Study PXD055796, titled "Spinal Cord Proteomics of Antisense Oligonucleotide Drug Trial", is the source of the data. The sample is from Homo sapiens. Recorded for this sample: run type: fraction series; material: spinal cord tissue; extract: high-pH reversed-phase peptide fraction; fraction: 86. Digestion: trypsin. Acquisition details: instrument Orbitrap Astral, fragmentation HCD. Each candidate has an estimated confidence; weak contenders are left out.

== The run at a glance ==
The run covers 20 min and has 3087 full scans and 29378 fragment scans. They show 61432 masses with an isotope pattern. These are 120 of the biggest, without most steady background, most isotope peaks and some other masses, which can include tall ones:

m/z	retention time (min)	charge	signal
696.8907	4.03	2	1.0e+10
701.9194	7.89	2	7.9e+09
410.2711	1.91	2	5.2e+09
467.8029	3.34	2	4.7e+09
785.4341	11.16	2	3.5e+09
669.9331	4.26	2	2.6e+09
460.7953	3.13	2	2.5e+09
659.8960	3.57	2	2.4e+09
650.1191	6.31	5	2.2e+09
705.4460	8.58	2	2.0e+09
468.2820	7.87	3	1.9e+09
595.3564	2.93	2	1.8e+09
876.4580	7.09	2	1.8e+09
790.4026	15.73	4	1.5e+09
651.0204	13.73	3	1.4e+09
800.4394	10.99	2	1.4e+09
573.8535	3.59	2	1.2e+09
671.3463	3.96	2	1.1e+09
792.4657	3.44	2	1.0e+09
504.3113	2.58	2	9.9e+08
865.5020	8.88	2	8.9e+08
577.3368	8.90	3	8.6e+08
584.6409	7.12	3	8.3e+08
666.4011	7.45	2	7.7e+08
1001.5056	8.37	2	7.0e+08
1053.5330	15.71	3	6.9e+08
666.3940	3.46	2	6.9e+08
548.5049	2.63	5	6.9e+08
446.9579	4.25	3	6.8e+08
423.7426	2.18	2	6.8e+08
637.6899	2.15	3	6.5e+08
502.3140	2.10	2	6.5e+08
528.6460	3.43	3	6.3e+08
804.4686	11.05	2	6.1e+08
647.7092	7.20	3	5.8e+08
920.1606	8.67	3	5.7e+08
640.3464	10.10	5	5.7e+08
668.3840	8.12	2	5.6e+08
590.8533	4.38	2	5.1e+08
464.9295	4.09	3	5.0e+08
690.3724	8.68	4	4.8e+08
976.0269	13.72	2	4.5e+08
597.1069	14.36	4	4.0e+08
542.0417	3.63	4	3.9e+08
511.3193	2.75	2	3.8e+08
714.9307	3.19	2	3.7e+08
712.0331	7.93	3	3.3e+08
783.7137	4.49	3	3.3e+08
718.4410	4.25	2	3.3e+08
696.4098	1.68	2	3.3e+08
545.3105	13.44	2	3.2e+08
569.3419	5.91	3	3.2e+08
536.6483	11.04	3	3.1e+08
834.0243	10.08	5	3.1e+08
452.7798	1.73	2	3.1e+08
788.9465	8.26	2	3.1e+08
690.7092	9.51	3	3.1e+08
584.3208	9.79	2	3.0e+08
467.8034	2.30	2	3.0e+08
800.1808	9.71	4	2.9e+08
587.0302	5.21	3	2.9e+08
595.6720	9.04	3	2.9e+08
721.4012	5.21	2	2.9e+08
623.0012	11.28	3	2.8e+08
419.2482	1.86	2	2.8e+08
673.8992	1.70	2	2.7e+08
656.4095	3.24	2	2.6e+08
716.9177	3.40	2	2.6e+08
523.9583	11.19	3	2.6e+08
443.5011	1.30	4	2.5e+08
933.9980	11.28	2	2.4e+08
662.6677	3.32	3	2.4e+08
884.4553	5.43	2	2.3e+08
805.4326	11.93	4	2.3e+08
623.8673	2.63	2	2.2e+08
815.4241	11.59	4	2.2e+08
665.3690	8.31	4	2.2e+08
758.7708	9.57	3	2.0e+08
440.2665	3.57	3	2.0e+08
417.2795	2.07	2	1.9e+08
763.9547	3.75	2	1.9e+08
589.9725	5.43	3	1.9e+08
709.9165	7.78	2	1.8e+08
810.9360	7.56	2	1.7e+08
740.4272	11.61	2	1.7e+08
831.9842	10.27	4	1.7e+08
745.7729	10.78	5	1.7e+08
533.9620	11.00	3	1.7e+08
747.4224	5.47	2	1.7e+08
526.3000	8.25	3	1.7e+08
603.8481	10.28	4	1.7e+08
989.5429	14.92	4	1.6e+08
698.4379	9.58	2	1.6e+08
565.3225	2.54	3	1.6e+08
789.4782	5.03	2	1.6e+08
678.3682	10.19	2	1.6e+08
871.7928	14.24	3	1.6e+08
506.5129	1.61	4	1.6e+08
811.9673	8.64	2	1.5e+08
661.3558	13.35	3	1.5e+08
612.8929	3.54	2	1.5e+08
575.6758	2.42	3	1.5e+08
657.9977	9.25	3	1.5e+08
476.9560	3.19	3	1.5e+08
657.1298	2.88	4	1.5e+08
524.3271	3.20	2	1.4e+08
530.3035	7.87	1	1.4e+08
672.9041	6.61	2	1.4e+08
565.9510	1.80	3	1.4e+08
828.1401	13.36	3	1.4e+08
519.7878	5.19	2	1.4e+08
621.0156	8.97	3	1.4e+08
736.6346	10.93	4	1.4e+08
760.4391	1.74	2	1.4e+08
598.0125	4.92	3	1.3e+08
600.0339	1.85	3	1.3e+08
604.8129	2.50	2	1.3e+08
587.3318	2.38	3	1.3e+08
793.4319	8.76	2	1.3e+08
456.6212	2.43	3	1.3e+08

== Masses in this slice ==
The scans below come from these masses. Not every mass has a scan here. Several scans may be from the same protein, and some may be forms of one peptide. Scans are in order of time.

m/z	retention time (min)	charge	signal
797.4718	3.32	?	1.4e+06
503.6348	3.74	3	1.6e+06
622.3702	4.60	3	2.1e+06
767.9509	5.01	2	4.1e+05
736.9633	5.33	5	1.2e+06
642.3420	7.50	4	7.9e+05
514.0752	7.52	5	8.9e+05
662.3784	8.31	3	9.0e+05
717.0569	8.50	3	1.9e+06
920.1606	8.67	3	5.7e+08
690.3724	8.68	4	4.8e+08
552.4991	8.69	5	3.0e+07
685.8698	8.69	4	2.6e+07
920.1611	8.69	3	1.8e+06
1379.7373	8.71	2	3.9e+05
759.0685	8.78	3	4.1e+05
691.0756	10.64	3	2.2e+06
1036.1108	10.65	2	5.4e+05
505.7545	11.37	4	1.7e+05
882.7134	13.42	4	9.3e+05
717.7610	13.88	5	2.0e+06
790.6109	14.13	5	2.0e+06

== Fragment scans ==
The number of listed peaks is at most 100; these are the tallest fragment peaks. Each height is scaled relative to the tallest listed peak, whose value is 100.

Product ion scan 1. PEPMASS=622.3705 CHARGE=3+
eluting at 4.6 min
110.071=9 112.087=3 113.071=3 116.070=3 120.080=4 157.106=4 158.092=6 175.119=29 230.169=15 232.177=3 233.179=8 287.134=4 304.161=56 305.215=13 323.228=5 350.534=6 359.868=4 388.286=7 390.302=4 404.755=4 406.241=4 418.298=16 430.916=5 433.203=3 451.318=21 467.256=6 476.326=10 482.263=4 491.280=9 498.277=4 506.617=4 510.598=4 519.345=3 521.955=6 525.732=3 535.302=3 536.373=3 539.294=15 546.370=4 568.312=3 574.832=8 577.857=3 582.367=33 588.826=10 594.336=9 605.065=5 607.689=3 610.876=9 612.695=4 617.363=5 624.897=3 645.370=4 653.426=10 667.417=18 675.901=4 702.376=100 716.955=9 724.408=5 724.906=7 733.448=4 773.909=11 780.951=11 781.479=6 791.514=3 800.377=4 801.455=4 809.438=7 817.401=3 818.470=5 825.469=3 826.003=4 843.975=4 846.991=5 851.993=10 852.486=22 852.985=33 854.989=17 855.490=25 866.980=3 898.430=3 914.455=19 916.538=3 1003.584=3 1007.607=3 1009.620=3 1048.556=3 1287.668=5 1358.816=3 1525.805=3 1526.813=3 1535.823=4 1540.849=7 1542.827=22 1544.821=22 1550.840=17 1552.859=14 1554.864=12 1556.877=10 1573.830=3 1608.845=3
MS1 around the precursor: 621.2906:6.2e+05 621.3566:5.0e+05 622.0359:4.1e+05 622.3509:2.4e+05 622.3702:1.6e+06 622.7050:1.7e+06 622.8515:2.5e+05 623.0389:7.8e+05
Best match: [TMTpro]-ITK[TMTpro]PDGIVEER, 0.99
Protein: HCLS1-associated protein X-1 (HAX1, O00165)
What each peak is: 702.376 -> y6, 304.161 -> y2, 582.367 -> b5 2+, 175.119 -> y1, 914.455 -> y8, 667.417 -> b7 2+, 418.298 -> b1, 305.215 -> intact tag, 476.326 -> b3 2+, 610.876 -> b6 2+, 716.955 -> b8 2+, 724.906 -> y10 2+ iso1, 781.479 -> b9 2+, 158.092 -> y1-NH3, 724.408 -> y10 2+, 390.302 -> a1, 287.134 -> y2-NH3, 800.377 -> y7-NH3, 157.106 -> y1-H2O, 482.263 -> int. PDGIV, 112.087 -> imm. R-NH3, 519.345 -> b2, 433.203 -> y3, 817.401 -> y7

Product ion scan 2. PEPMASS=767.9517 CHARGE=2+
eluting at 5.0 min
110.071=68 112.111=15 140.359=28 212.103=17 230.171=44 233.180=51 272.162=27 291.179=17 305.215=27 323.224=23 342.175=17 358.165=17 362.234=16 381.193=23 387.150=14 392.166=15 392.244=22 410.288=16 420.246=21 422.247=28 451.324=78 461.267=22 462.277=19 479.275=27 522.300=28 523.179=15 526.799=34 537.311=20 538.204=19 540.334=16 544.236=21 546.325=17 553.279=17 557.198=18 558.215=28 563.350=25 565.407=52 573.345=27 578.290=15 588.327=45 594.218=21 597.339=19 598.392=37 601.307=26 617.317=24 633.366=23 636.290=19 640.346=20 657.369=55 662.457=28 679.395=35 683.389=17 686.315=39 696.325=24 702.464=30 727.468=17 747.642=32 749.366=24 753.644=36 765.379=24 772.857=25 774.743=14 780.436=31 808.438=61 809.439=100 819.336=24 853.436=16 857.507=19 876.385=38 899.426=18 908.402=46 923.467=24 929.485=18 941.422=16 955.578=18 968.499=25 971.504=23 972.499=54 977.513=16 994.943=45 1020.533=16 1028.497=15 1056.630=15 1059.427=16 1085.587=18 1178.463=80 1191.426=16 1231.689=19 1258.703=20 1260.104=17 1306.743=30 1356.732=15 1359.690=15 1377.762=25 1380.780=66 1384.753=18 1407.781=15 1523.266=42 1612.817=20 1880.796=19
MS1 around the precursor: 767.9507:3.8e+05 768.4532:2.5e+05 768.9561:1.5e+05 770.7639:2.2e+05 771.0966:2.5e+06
Best match: [TMTpro]-SSTVEYLK[TMTpro], 0.85; else something else, 0.15
Protein: Mth938 domain-containing protein (AAMDC, Q9H7C9)
What each peak is: 451.324 -> y1, 808.438 -> b5, 679.395 -> b4, 305.215 -> intact tag, 479.275 -> b2, 971.504 -> b6, 392.244 -> b1, 461.267 -> b2-H2O, 420.246 -> y4-NH3 2+, 955.578 -> y5, 727.468 -> y3, 1056.630 -> y6

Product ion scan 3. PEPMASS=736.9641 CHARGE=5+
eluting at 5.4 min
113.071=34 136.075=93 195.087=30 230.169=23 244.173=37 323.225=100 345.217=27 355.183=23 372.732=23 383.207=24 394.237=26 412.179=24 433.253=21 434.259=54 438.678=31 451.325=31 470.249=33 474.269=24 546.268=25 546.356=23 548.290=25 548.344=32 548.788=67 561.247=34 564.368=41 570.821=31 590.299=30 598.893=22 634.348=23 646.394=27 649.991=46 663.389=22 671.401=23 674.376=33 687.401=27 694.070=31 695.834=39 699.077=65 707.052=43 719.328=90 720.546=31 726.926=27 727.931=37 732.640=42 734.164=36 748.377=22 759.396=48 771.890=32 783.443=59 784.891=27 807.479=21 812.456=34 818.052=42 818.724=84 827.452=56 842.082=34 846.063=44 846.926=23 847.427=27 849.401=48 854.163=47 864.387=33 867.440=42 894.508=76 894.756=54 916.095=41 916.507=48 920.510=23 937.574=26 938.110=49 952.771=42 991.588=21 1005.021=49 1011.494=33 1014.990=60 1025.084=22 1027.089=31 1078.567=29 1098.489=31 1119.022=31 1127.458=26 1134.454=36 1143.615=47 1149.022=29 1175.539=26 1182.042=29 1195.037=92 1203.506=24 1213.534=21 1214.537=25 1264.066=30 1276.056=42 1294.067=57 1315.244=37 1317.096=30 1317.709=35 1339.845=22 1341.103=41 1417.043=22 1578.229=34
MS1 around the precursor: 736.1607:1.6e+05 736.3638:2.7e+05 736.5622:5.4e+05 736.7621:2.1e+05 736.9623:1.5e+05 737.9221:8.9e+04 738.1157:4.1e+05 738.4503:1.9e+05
Best match: unknown

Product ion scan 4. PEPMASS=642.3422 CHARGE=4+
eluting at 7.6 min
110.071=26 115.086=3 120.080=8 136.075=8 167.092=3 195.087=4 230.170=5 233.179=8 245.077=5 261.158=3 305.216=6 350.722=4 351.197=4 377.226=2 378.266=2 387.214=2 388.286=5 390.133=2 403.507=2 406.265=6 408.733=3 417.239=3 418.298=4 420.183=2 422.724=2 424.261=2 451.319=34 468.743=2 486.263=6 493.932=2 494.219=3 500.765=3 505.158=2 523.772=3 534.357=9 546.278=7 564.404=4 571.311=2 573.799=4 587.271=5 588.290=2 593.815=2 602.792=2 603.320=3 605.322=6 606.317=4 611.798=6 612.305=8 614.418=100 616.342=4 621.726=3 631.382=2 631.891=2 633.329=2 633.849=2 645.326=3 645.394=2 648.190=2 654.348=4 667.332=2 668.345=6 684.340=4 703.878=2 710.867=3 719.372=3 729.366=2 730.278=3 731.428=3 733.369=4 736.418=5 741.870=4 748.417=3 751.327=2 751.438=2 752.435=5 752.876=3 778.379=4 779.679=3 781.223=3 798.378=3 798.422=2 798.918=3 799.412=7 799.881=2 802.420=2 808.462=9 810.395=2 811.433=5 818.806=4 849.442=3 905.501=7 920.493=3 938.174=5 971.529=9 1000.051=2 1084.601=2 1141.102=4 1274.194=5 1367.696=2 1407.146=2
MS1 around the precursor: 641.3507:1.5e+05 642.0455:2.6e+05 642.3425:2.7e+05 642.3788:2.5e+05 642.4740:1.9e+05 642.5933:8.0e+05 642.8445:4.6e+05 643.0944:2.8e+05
Best match: TK[TMTpro]PSDEEMLFIYGHYK[TMTpro], 0.99
Protein: Acyl-CoA-binding protein (DBI, P07108)
What each peak is: 451.319 -> y1, 110.071 -> imm. H, 971.529 -> y5, 534.357 -> b2, 808.462 -> y4, 120.080 -> imm. F, 612.305 -> b8 2+ iso1, 136.075 -> imm. Y, 546.278 -> b7 2+, 611.798 -> b8 2+, 305.216 -> intact tag, 668.345 -> b9 2+, 486.263 -> y5 2+, 350.722 -> b4-H2O 2+, 733.369 -> b10-NH3 2+, 616.342 -> y7 2+, 741.870 -> b10 2+, 798.918 -> b11 2+ iso1, 417.239 -> b5 2+, 798.422 -> b11 2+, 390.133 -> int. EEM, 751.438 -> y3, 602.792 -> b8-H2O 2+, 1084.601 -> y6, 505.158 -> int. DEEM

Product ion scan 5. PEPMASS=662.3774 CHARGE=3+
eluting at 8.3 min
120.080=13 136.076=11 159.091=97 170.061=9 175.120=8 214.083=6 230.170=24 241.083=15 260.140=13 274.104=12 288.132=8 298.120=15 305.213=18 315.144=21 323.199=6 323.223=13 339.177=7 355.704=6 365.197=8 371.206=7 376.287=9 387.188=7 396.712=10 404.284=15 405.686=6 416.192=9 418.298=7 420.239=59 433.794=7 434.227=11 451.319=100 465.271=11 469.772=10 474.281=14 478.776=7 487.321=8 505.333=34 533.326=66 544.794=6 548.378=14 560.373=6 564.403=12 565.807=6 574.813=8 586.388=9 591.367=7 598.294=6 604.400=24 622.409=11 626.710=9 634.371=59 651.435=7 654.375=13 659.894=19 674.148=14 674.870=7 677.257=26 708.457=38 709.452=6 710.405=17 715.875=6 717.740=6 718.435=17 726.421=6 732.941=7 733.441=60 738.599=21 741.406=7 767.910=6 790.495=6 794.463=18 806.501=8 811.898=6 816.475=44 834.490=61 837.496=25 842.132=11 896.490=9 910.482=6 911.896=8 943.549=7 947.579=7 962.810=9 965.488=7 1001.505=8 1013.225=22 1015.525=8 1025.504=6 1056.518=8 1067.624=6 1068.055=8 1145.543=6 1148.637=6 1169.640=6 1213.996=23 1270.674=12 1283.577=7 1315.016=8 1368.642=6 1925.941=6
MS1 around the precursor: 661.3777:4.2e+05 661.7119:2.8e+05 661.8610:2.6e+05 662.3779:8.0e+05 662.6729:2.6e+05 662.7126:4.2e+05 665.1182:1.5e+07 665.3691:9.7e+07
Best match: [TMTpro]-VTVETWQEGSLK[TMTpro], 0.99
Protein: Glutathione S-transferase P (GSTP1, P09211)
What each peak is: 451.319 -> y1, 159.091 -> imm. W, 834.490 -> b5, 733.441 -> b4, 816.475 -> b5-H2O, 708.457 -> y4, 505.333 -> b2, 837.496 -> y5, 604.400 -> b3, 305.213 -> intact tag, 404.284 -> b1, 474.281 -> y6-H2O 2+, 274.104 -> int. EGS, 564.403 -> y2, 586.388 -> b3-H2O, 416.192 -> int. TWQ, 376.287 -> a1, 487.321 -> b2-H2O, 651.435 -> y3, 387.188 -> int. EGSL, 1148.637 -> b7

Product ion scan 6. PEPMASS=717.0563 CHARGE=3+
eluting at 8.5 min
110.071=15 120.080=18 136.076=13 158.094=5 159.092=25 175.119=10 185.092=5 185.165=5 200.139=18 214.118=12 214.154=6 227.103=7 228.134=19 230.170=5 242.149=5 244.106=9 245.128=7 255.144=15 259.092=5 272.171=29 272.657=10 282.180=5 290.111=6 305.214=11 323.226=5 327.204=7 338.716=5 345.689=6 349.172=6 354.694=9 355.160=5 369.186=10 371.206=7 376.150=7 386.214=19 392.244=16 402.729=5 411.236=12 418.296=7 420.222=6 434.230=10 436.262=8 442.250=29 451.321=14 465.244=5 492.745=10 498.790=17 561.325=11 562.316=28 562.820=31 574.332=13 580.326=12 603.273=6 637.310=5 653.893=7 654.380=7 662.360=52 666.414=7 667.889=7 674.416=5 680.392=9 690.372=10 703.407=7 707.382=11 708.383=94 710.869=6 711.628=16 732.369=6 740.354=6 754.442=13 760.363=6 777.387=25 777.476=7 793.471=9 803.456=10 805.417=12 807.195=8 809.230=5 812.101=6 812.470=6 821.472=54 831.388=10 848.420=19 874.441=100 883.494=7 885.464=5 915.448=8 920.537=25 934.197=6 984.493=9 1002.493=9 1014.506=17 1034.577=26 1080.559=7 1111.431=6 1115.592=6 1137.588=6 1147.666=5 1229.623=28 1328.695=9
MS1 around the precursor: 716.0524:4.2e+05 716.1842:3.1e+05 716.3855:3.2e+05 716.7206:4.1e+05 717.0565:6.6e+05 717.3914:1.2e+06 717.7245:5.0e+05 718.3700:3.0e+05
Best match: [TMTpro]-STSQLVNLQPDYINPR, 0.99
Protein: Constitutive coactivator of peroxisome proliferator-activated receptor gamma (FAM120B, Q96EK7)
What each peak is: 874.441 -> y7, 708.383 -> b4, 821.472 -> b5, 662.360 -> y5, 272.171 -> y2, 562.316 -> b3-H2O, 1229.623 -> y10, 1034.577 -> b7, 920.537 -> b6, 777.387 -> y6, 228.134 -> int. NL, 386.214 -> y3, 200.139 -> int. NL-CO, 392.244 -> b1, 255.144 -> y2-NH3, 136.076 -> imm. Y, 214.118 -> int. VN, 580.326 -> b3, 305.214 -> intact tag, 690.372 -> b4-H2O, 175.119 -> y1, 369.186 -> y3-NH3, 803.456 -> b5-H2O, 492.745 -> y8-H2O 2+, 1328.695 -> y11, 1002.493 -> y8, 793.471 -> a5, 680.392 -> a4, 984.493 -> y8-H2O, 327.204 -> int. LVN, 376.150 -> int. PDY, 603.273 -> int. PDYIN, 760.363 -> y6-NH3, 214.154 -> int. QL-CO, 1115.592 -> y9, 1147.666 -> b8, 242.149 -> int. QL, 158.094 -> y1-NH3

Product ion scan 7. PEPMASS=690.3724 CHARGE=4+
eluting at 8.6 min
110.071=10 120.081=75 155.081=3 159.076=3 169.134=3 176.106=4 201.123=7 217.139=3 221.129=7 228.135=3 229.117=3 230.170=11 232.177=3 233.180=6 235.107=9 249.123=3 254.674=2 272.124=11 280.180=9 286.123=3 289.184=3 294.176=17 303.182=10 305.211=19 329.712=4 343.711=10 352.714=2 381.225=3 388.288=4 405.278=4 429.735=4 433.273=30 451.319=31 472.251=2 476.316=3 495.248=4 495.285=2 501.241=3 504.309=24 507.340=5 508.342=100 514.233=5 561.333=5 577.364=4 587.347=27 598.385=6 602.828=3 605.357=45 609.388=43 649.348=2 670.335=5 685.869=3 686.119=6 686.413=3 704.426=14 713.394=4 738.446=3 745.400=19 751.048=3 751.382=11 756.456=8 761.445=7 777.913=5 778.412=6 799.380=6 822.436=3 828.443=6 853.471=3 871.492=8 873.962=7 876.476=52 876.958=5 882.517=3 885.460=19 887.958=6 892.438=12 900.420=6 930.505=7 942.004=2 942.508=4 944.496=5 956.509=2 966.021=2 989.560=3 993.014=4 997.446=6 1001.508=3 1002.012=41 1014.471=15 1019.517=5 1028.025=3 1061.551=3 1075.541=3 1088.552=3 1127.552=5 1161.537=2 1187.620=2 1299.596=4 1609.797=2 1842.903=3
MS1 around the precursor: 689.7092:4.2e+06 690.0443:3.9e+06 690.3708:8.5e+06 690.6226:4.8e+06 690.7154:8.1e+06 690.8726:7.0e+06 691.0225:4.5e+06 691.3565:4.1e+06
Best match: [TMTpro]-QATVGDINTERPGMLDFTGK[TMTpro], 0.99
Protein: Acyl-CoA-binding protein (DBI, P07108)
What each peak is: 508.342 -> y2, 120.081 -> imm. F, 876.476 -> b6, 605.357 -> b3, 609.388 -> y3, 1002.012 -> b16 2+, 451.319 -> y1, 433.273 -> b1, 587.347 -> b3-H2O, 504.309 -> b2, 745.400 -> b11 2+, 885.460 -> y13 2+, 704.426 -> b4, 272.124 -> int. VGD, 871.492 -> y5, 756.456 -> y4, 221.129 -> int. FT-CO, 761.445 -> b5, 201.123 -> int. TV, 887.958 -> b14 2+, 778.412 -> y11 2+ iso1, 828.443 -> y12 2+, 686.119 -> prec-NH3 4+, 514.233 -> int. PGMLD, 777.913 -> y11 2+, 944.496 -> b15 2+, 1019.517 -> y16-NH3 2+, 993.014 -> b16-H2O 2+, 577.364 -> a3, 942.508 -> y14 2+ iso1, 405.278 -> a1, 713.394 -> y10 2+, 249.123 -> int. FT, 1075.541 -> b17 2+, 286.123 -> int. PGM, 155.081 -> int. PG, 501.241 -> int. NTER, 738.446 -> y4-H2O, 1028.025 -> y16 2+, 989.560 -> b7, 822.436 -> b13 2+, 685.869 -> prec-H2O 4+, 229.117 -> int. DI, 686.413 -> b4-H2O, 159.076 -> int. TG, 228.135 -> int. IN, 476.316 -> a2, 853.471 -> y5-H2O, 942.004 -> y14 2+, 254.674 -> y2 2+, 1187.620 -> b9-NH3

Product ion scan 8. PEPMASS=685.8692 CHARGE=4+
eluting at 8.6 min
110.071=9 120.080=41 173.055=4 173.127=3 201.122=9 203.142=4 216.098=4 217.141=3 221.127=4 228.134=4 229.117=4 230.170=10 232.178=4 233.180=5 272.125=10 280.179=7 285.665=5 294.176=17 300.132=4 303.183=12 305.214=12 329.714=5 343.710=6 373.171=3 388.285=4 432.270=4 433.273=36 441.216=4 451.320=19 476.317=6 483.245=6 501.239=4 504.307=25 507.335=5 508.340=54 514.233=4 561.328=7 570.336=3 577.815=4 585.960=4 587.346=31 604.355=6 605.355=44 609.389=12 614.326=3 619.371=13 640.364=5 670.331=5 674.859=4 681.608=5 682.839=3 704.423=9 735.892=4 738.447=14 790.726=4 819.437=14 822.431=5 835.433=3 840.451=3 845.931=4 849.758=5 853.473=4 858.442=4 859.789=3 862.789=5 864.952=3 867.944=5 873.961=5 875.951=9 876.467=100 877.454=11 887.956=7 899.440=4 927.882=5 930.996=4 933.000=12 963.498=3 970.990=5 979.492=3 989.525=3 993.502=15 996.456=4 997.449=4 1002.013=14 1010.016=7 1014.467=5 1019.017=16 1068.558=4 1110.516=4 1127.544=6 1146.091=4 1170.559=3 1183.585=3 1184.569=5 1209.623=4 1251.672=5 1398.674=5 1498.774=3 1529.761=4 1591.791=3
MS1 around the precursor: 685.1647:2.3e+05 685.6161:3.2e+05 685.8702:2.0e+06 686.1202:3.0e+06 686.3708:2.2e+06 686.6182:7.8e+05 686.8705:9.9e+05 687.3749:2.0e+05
Best match: [TMTpro]-QATVGDINTERPGMLDFT[Dehydrated]GK[TMTpro], 0.25; else [TMTpro]-QATVGDINTERPGMLD[Dehydrated]FTGK[TMTpro], 0.10; else something else, 0.65
Too few site-determining ions to place the modification firmly.
Protein: Acyl-CoA-binding protein (DBI, P07108), if the peptide is right
What each peak is for the leading candidate: 876.467 -> b6, 508.340 -> y2, 605.355 -> b3, 120.080 -> imm. F, 433.273 -> b1, 587.346 -> b3-H2O, 504.307 -> b2, 451.320 -> y1, 1019.017 -> y16 2+, 993.502 -> b16-NH3 2+, 738.447 -> y4, 819.437 -> y12 2+, 1002.013 -> b16 2+, 305.214 -> intact tag, 933.000 -> y14 2+, 272.125 -> int. VGD, 201.122 -> int. TV, 704.423 -> b4, 887.956 -> b14 2+, 1010.016 -> y16-H2O 2+, 476.317 -> a2, 867.944 -> y13-NH3 2+, 681.608 -> prec-NH3 4+, 1251.672 -> y9, 822.431 -> b13 2+, 853.473 -> y5, 577.815 -> y8 2+, 501.239 -> int. NTER, 514.233 -> int. PGMLD, 1146.091 -> y19-NH3 2+, 173.055 -> int. GD, 1068.558 -> y17 2+, 216.098 -> int. NT, 229.117 -> int. DI, 228.134 -> int. IN, 373.171 -> int. TVGD, 173.127 -> int. TV-CO

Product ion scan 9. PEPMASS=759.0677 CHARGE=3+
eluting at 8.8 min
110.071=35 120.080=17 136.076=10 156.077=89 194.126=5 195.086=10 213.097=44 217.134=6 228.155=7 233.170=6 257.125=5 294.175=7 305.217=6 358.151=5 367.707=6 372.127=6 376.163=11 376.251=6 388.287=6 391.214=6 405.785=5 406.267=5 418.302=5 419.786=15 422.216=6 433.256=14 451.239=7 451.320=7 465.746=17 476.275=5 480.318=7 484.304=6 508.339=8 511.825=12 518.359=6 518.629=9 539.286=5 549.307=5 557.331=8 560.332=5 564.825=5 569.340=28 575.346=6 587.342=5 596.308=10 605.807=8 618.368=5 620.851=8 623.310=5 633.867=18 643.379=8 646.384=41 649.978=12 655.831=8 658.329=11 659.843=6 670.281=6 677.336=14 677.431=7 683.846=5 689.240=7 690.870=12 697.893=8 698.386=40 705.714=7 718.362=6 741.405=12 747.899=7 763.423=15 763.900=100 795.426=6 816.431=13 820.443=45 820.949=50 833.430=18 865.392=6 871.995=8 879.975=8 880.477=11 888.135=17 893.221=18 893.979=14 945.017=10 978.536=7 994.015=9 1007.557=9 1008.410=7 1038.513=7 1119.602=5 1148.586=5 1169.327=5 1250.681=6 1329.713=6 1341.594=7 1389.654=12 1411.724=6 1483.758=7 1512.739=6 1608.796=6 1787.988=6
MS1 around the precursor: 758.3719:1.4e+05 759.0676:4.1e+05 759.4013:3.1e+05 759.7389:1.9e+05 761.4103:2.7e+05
Best match: [TMTpro]-TK[TMTpro]PSDEEMLFIYGH, 0.99
Protein: Acyl-CoA-binding protein (DBI, P07108)
What each peak is: 763.900 -> b8 2+, 156.077 -> y1, 820.949 -> b9 2+ iso1, 820.443 -> b9 2+, 213.097 -> y2, 698.386 -> b7 2+, 110.071 -> imm. H, 569.340 -> b5 2+, 633.867 -> b6 2+, 120.080 -> imm. F, 419.786 -> b2 2+, 893.979 -> b10 2+, 511.825 -> b4 2+, 376.163 -> y3, 195.086 -> y2-H2O, 136.076 -> imm. Y, 689.240 -> int. PSDEEM, 305.217 -> intact tag, 406.267 -> b1, 358.151 -> y3-H2O, 560.332 -> b5-H2O 2+

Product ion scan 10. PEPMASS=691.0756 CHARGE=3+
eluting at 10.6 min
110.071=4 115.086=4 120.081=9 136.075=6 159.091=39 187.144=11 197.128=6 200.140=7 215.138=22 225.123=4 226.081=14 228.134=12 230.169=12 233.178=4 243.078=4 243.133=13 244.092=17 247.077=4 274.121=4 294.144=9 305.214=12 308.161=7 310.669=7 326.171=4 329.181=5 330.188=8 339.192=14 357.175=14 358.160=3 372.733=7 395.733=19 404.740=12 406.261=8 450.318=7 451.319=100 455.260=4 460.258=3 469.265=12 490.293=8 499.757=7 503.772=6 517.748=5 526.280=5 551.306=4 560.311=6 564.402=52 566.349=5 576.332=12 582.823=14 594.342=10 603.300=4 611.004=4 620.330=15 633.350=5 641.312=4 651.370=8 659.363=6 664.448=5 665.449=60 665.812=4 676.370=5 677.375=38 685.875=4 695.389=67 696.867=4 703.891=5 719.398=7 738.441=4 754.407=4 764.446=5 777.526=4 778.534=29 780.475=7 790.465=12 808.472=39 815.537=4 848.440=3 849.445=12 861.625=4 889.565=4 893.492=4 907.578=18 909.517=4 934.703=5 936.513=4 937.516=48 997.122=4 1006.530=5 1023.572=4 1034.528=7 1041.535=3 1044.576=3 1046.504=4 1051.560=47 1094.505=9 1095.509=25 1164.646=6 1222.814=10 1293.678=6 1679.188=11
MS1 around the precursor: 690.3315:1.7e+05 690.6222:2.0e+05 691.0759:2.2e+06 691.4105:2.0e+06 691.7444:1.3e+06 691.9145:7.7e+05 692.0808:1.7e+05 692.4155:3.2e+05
Best match: [TMTpro]-TSTTIENIEITIK[TMTpro], 0.99
Protein: Gamma-adducin (ADD3, Q9UEY8)
What each peak is: 451.319 -> y1, 695.389 -> b4, 665.449 -> y3, 564.402 -> y2, 937.516 -> b6, 1051.560 -> b7, 808.472 -> b5, 677.375 -> b4-H2O, 778.534 -> y4, 215.138 -> int. TI, 907.578 -> y5, 244.092 -> int. EN, 226.081 -> int. EN-H2O, 357.175 -> int. IEN, 243.133 -> int. IE, 228.134 -> int. NI, 305.214 -> intact tag, 576.332 -> b3-H2O, 790.465 -> b5-H2O, 187.144 -> int. TI-CO, 594.342 -> b3, 406.261 -> b1, 1034.528 -> b7-NH3, 200.140 -> int. NI-CO, 780.475 -> a5, 1293.678 -> b9, 197.128 -> int. TI-H2O, 1164.646 -> b8, 566.349 -> a3, 889.565 -> y5-H2O, 909.517 -> a6, 225.123 -> int. IE-H2O

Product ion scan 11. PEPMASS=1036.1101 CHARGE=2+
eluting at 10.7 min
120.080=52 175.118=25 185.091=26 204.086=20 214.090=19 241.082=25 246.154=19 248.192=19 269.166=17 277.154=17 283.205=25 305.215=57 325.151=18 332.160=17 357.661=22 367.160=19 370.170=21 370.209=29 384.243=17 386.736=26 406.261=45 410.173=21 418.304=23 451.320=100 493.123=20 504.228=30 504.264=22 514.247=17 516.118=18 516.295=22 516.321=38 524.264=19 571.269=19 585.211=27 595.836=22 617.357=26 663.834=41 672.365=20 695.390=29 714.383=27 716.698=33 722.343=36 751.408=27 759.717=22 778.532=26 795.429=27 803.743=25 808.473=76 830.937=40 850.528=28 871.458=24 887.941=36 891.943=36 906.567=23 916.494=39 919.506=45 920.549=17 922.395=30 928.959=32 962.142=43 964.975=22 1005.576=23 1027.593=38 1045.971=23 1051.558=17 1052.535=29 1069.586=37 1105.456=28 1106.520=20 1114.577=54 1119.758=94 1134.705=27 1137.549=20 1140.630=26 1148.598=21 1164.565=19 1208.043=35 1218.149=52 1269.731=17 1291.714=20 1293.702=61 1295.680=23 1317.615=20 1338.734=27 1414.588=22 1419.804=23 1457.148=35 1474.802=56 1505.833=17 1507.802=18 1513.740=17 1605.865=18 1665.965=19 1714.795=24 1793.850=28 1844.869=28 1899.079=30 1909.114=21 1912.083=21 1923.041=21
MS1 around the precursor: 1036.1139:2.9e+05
The same neutral mass as scan 10, at another charge and at about the same time. Recurring here: scan 10's b1, b4, b5, b7, b9, y1 and y4.
Best match: [TMTpro]-TSTTIENIEITIK[TMTpro], 0.99
Protein: Gamma-adducin (ADD3, Q9UEY8)
What each peak is: 451.320 -> y1, 808.473 -> b5, 1293.702 -> b9, 305.215 -> intact tag, 406.261 -> b1, 919.506 -> b6-H2O, 1027.593 -> prec-NH3 2+, 695.390 -> b4, 1134.705 -> y7, 778.532 -> y4, 1665.965 -> y12, 1507.802 -> b11, 1051.558 -> b7

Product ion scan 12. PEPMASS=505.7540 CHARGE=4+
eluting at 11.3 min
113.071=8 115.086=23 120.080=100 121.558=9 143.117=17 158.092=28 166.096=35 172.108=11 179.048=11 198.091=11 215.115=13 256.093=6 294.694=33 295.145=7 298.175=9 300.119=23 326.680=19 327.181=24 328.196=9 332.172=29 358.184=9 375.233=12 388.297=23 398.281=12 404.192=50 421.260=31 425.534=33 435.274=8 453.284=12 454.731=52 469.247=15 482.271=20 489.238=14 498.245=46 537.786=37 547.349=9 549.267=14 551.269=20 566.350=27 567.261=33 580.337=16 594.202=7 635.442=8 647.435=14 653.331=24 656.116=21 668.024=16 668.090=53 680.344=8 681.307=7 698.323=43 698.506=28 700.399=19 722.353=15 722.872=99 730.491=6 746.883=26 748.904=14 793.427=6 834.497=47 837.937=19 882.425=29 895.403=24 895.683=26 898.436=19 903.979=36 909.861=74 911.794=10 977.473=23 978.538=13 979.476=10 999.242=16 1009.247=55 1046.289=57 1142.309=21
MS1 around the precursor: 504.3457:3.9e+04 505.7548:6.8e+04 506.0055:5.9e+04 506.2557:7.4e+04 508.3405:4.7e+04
Best match: not identified

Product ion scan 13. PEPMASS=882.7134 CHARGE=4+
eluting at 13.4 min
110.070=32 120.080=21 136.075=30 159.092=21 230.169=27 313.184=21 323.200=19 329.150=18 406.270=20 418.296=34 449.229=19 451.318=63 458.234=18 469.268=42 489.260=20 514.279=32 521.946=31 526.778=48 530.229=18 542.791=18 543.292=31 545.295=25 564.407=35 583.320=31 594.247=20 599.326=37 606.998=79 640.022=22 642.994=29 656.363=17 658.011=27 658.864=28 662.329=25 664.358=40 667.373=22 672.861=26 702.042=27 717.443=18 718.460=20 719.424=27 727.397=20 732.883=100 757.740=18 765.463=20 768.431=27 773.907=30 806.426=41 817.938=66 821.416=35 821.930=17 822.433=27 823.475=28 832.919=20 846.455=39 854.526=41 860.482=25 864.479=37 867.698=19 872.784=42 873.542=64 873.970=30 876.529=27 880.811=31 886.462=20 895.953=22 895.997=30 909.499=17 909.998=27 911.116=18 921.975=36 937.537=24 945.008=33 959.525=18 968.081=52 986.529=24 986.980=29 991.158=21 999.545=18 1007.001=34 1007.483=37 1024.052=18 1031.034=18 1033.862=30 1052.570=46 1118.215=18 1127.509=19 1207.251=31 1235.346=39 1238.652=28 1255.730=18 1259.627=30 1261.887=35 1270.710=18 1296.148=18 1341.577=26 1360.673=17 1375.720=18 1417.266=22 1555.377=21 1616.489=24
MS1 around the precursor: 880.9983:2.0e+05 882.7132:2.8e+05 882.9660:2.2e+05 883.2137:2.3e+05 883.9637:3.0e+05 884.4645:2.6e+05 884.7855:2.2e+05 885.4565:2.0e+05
Best match: [TMTpro]-GETHQGIGLFPSNFVTADLTAEPEM[Oxidation]IK[TMTpro] via the M+1 peak, 0.75; else [TMTpro]-GETHQGIGLFPSNFVTADLTAEP[Oxidation]EMIK[TMTpro] via the M+1 peak, 0.10; else something else, 0.15
Too few site-determining ions to place the modification firmly.
Protein: Signal transducing adapter molecule 1 (STAM, Q92783)
What each peak is for the leading candidate: 451.318 -> y1, 469.268 -> y5 2+, 664.358 -> b10-NH3 2+, 599.326 -> b9 2+, 564.407 -> y2, 945.008 -> b15 2+, 110.070 -> imm. H, 514.279 -> b7 2+, 543.292 -> b8 2+ iso1, 1238.652 -> y8, 822.433 -> b13 2+ iso1, 672.861 -> b10 2+, 937.537 -> y5, 986.529 -> b16-H2O 2+, 667.373 -> y9-H2O 2+, 120.080 -> imm. F, 886.462 -> b14-H2O 2+, 449.229 -> b6-NH3 2+, 1031.034 -> b17 2+, 542.791 -> b8 2+, 821.930 -> b13 2+

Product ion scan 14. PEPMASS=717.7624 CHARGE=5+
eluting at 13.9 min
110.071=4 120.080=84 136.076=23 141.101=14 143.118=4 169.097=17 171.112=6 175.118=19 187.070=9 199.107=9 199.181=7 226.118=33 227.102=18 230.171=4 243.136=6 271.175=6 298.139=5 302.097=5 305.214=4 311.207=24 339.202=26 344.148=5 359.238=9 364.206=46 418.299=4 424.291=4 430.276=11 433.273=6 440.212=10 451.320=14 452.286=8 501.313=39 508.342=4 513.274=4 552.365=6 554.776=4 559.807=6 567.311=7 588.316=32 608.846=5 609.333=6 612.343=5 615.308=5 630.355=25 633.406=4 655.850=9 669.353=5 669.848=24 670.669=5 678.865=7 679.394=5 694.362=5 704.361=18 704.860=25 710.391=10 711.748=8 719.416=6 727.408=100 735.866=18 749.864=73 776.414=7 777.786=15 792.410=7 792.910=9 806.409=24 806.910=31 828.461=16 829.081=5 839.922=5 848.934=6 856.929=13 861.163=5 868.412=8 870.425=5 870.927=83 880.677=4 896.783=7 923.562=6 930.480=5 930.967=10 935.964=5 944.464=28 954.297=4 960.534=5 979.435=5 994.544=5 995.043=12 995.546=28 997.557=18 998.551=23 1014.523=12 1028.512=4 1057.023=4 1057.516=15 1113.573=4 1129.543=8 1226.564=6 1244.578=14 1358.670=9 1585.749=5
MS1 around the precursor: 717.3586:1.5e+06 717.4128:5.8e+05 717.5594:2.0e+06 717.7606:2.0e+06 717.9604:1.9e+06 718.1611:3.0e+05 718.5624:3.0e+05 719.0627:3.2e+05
Best match: [TMTpro]-QFRPPMGGYC[Carbamidomethyl]IEFPAGLIDDGETPEAAALR via the M+2 peak, 0.99
Protein: ADP-sugar pyrophosphatase (NUDT5, Q9UKK9)
What each peak is: 727.408 -> y7, 120.080 -> imm. F, 870.927 -> b12 2+, 749.864 -> b10 2+, 364.206 -> y7 2+, 501.313 -> y5, 226.118 -> int. PAG, 588.316 -> b8 2+, 806.910 -> b11 2+ iso1, 944.464 -> b13 2+, 339.202 -> int. PAGL, 630.355 -> y6, 669.848 -> b9 2+, 806.409 -> b11 2+, 136.076 -> imm. Y, 175.118 -> y1, 227.102 -> int. PE, 735.866 -> y14 2+, 169.097 -> int. PA, 828.461 -> y8, 1057.516 -> b16 2+ iso1, 1244.578 -> y12, 141.101 -> int. PA-CO, 1014.523 -> y10, 430.276 -> y4, 440.212 -> int. PEAAA, 710.391 -> y7-NH3, 199.107 -> int. TP, 187.070 -> int. GE, 359.238 -> y3, 1129.543 -> y11, 452.286 -> int. PAGLI, 567.311 -> int. PAGLID, 271.175 -> y2-NH3, 559.807 -> b7 2+, 171.112 -> int. GL, 719.416 -> b3-NH3, 433.273 -> b1, 1226.564 -> y12-H2O, 298.139 -> int. PEA, 839.922 -> y17-NH3 2+, 302.097 -> int. DGE, 612.343 -> y6-H2O, 935.964 -> b13-NH3 2+, 1028.512 -> b15 2+, 143.118 -> int. GL-CO, 1057.023 -> b16 2+, 305.214 -> intact tag, 1113.573 -> b17 2+

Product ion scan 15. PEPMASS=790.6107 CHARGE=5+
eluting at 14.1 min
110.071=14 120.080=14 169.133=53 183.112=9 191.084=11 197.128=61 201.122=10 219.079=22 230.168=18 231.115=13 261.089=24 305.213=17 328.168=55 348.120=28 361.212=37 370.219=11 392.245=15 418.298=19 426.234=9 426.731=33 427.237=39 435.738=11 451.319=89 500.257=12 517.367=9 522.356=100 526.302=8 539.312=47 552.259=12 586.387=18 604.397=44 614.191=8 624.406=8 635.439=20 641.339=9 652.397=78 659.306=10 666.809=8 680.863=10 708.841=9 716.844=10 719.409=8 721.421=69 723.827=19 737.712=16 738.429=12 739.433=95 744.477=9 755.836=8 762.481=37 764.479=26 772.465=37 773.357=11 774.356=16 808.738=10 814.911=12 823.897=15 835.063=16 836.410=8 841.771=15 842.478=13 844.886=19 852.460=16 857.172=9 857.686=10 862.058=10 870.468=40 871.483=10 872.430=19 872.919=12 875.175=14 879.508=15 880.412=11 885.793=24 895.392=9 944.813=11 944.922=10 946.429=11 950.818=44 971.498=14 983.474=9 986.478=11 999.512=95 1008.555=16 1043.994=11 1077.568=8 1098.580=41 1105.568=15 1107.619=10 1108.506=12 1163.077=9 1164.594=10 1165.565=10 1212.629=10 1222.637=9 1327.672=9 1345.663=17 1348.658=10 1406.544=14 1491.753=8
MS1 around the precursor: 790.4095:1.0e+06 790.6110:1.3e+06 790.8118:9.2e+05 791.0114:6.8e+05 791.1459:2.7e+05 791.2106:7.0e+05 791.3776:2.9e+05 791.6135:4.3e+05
Best match: [TMTpro]-SFISMEVPVMVVN[Deamidated]GK[TMTpro]DDMHDVEDELAK[TMTpro] via the M+1 peak, 0.90
Protein: Gamma-adducin (ADD3, Q9UEY8)
What each peak is: 522.356 -> y2, 999.512 -> b6, 739.433 -> b4, 451.319 -> y1, 652.397 -> b3, 721.421 -> b4-H2O, 197.128 -> int. VP, 328.168 -> int. PVM, 169.133 -> int. VP-CO, 539.312 -> b2, 950.818 -> y20 3+, 1098.580 -> b7, 870.468 -> b5, 427.237 -> int. VPVM, 348.120 -> int. SME, 764.479 -> y4, 261.089 -> int. ME, 219.079 -> int. SM, 635.439 -> y3, 305.213 -> intact tag, 1008.555 -> y6, 852.460 -> b5-H2O, 879.508 -> y5, 841.771 -> y17 3+, 1105.568 -> y14 2+, 392.245 -> b1, 120.080 -> imm. F, 110.071 -> imm. H, 842.478 -> a5, 231.115 -> int. VM, 191.084 -> int. SM-CO, 201.122 -> int. IS, 808.738 -> y16 3+, 1107.619 -> y7, 1163.077 -> y15 2+, 1222.637 -> y8, 1327.672 -> y18 2+, 183.112 -> int. IS-H2O, 526.302 -> int. PVMVV, 624.406 -> a3

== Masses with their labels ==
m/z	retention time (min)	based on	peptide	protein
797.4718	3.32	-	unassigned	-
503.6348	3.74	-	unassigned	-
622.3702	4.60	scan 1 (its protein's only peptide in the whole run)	[TMTpro]-ITK[TMTpro]PDGIVEER	HAX1 (rests on one peptide)
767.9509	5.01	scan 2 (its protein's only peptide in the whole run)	[TMTpro]-SSTVEYLK[TMTpro]	AAMDC (rests on one peptide)
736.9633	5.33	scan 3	unassigned	-
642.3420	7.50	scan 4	TK[TMTpro]PSDEEMLFIYGHYK[TMTpro]	DBI
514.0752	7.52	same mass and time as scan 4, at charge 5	TK[TMTpro]PSDEEMLFIYGHYK[TMTpro]	DBI
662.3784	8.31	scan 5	[TMTpro]-VTVETWQEGSLK[TMTpro]	GSTP1
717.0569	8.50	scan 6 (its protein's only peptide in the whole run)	[TMTpro]-STSQLVNLQPDYINPR	FAM120B (rests on one peptide)
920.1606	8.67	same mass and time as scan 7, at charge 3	[TMTpro]-QATVGDINTERPGMLDFTGK[TMTpro]	DBI
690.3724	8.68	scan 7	[TMTpro]-QATVGDINTERPGMLDFTGK[TMTpro]	DBI
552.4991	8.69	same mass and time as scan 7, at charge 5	[TMTpro]-QATVGDINTERPGMLDFTGK[TMTpro]	DBI
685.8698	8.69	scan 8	[TMTpro]-QATVGDINTERPGMLDFT[Dehydrated]GK[TMTpro] (only a guess)	DBI, if the peptide is right
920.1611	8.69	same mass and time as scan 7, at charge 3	[TMTpro]-QATVGDINTERPGMLDFTGK[TMTpro]	DBI
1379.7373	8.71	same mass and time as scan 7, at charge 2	[TMTpro]-QATVGDINTERPGMLDFTGK[TMTpro]	DBI
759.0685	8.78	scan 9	[TMTpro]-TK[TMTpro]PSDEEMLFIYGH	DBI
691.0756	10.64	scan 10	[TMTpro]-TSTTIENIEITIK[TMTpro]	ADD3
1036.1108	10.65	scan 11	[TMTpro]-TSTTIENIEITIK[TMTpro]	ADD3
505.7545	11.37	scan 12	unassigned	-
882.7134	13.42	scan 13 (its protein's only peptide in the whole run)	[TMTpro]-GETHQGIGLFPSNFVTADLTAEPEM[Oxidation]IK[TMTpro] via the M+1 peak (site uncertain)	STAM (rests on one peptide)
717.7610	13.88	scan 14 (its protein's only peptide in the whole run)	[TMTpro]-QFRPPMGGYC[Carbamidomethyl]IEFPAGLIDDGETPEAAALR via the M+2 peak	NUDT5 (rests on one peptide)
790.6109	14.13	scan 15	[TMTpro]-SFISMEVPVMVVN[Deamidated]GK[TMTpro]DDMHDVEDELAK[TMTpro] via the M+1 peak	ADD3

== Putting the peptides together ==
- Scans 4, 7 and 9: 3 peptides of Acyl-CoA-binding protein (DBI, P07108). These scans cover residues 18-53 of its 87 residues. Scan 8 may belong here too.
- Scans 10, 11 and 15: 2 peptides of Gamma-adducin (ADD3, Q9UEY8). These scans cover residues 618-644 and 651-663 of its 706 residues.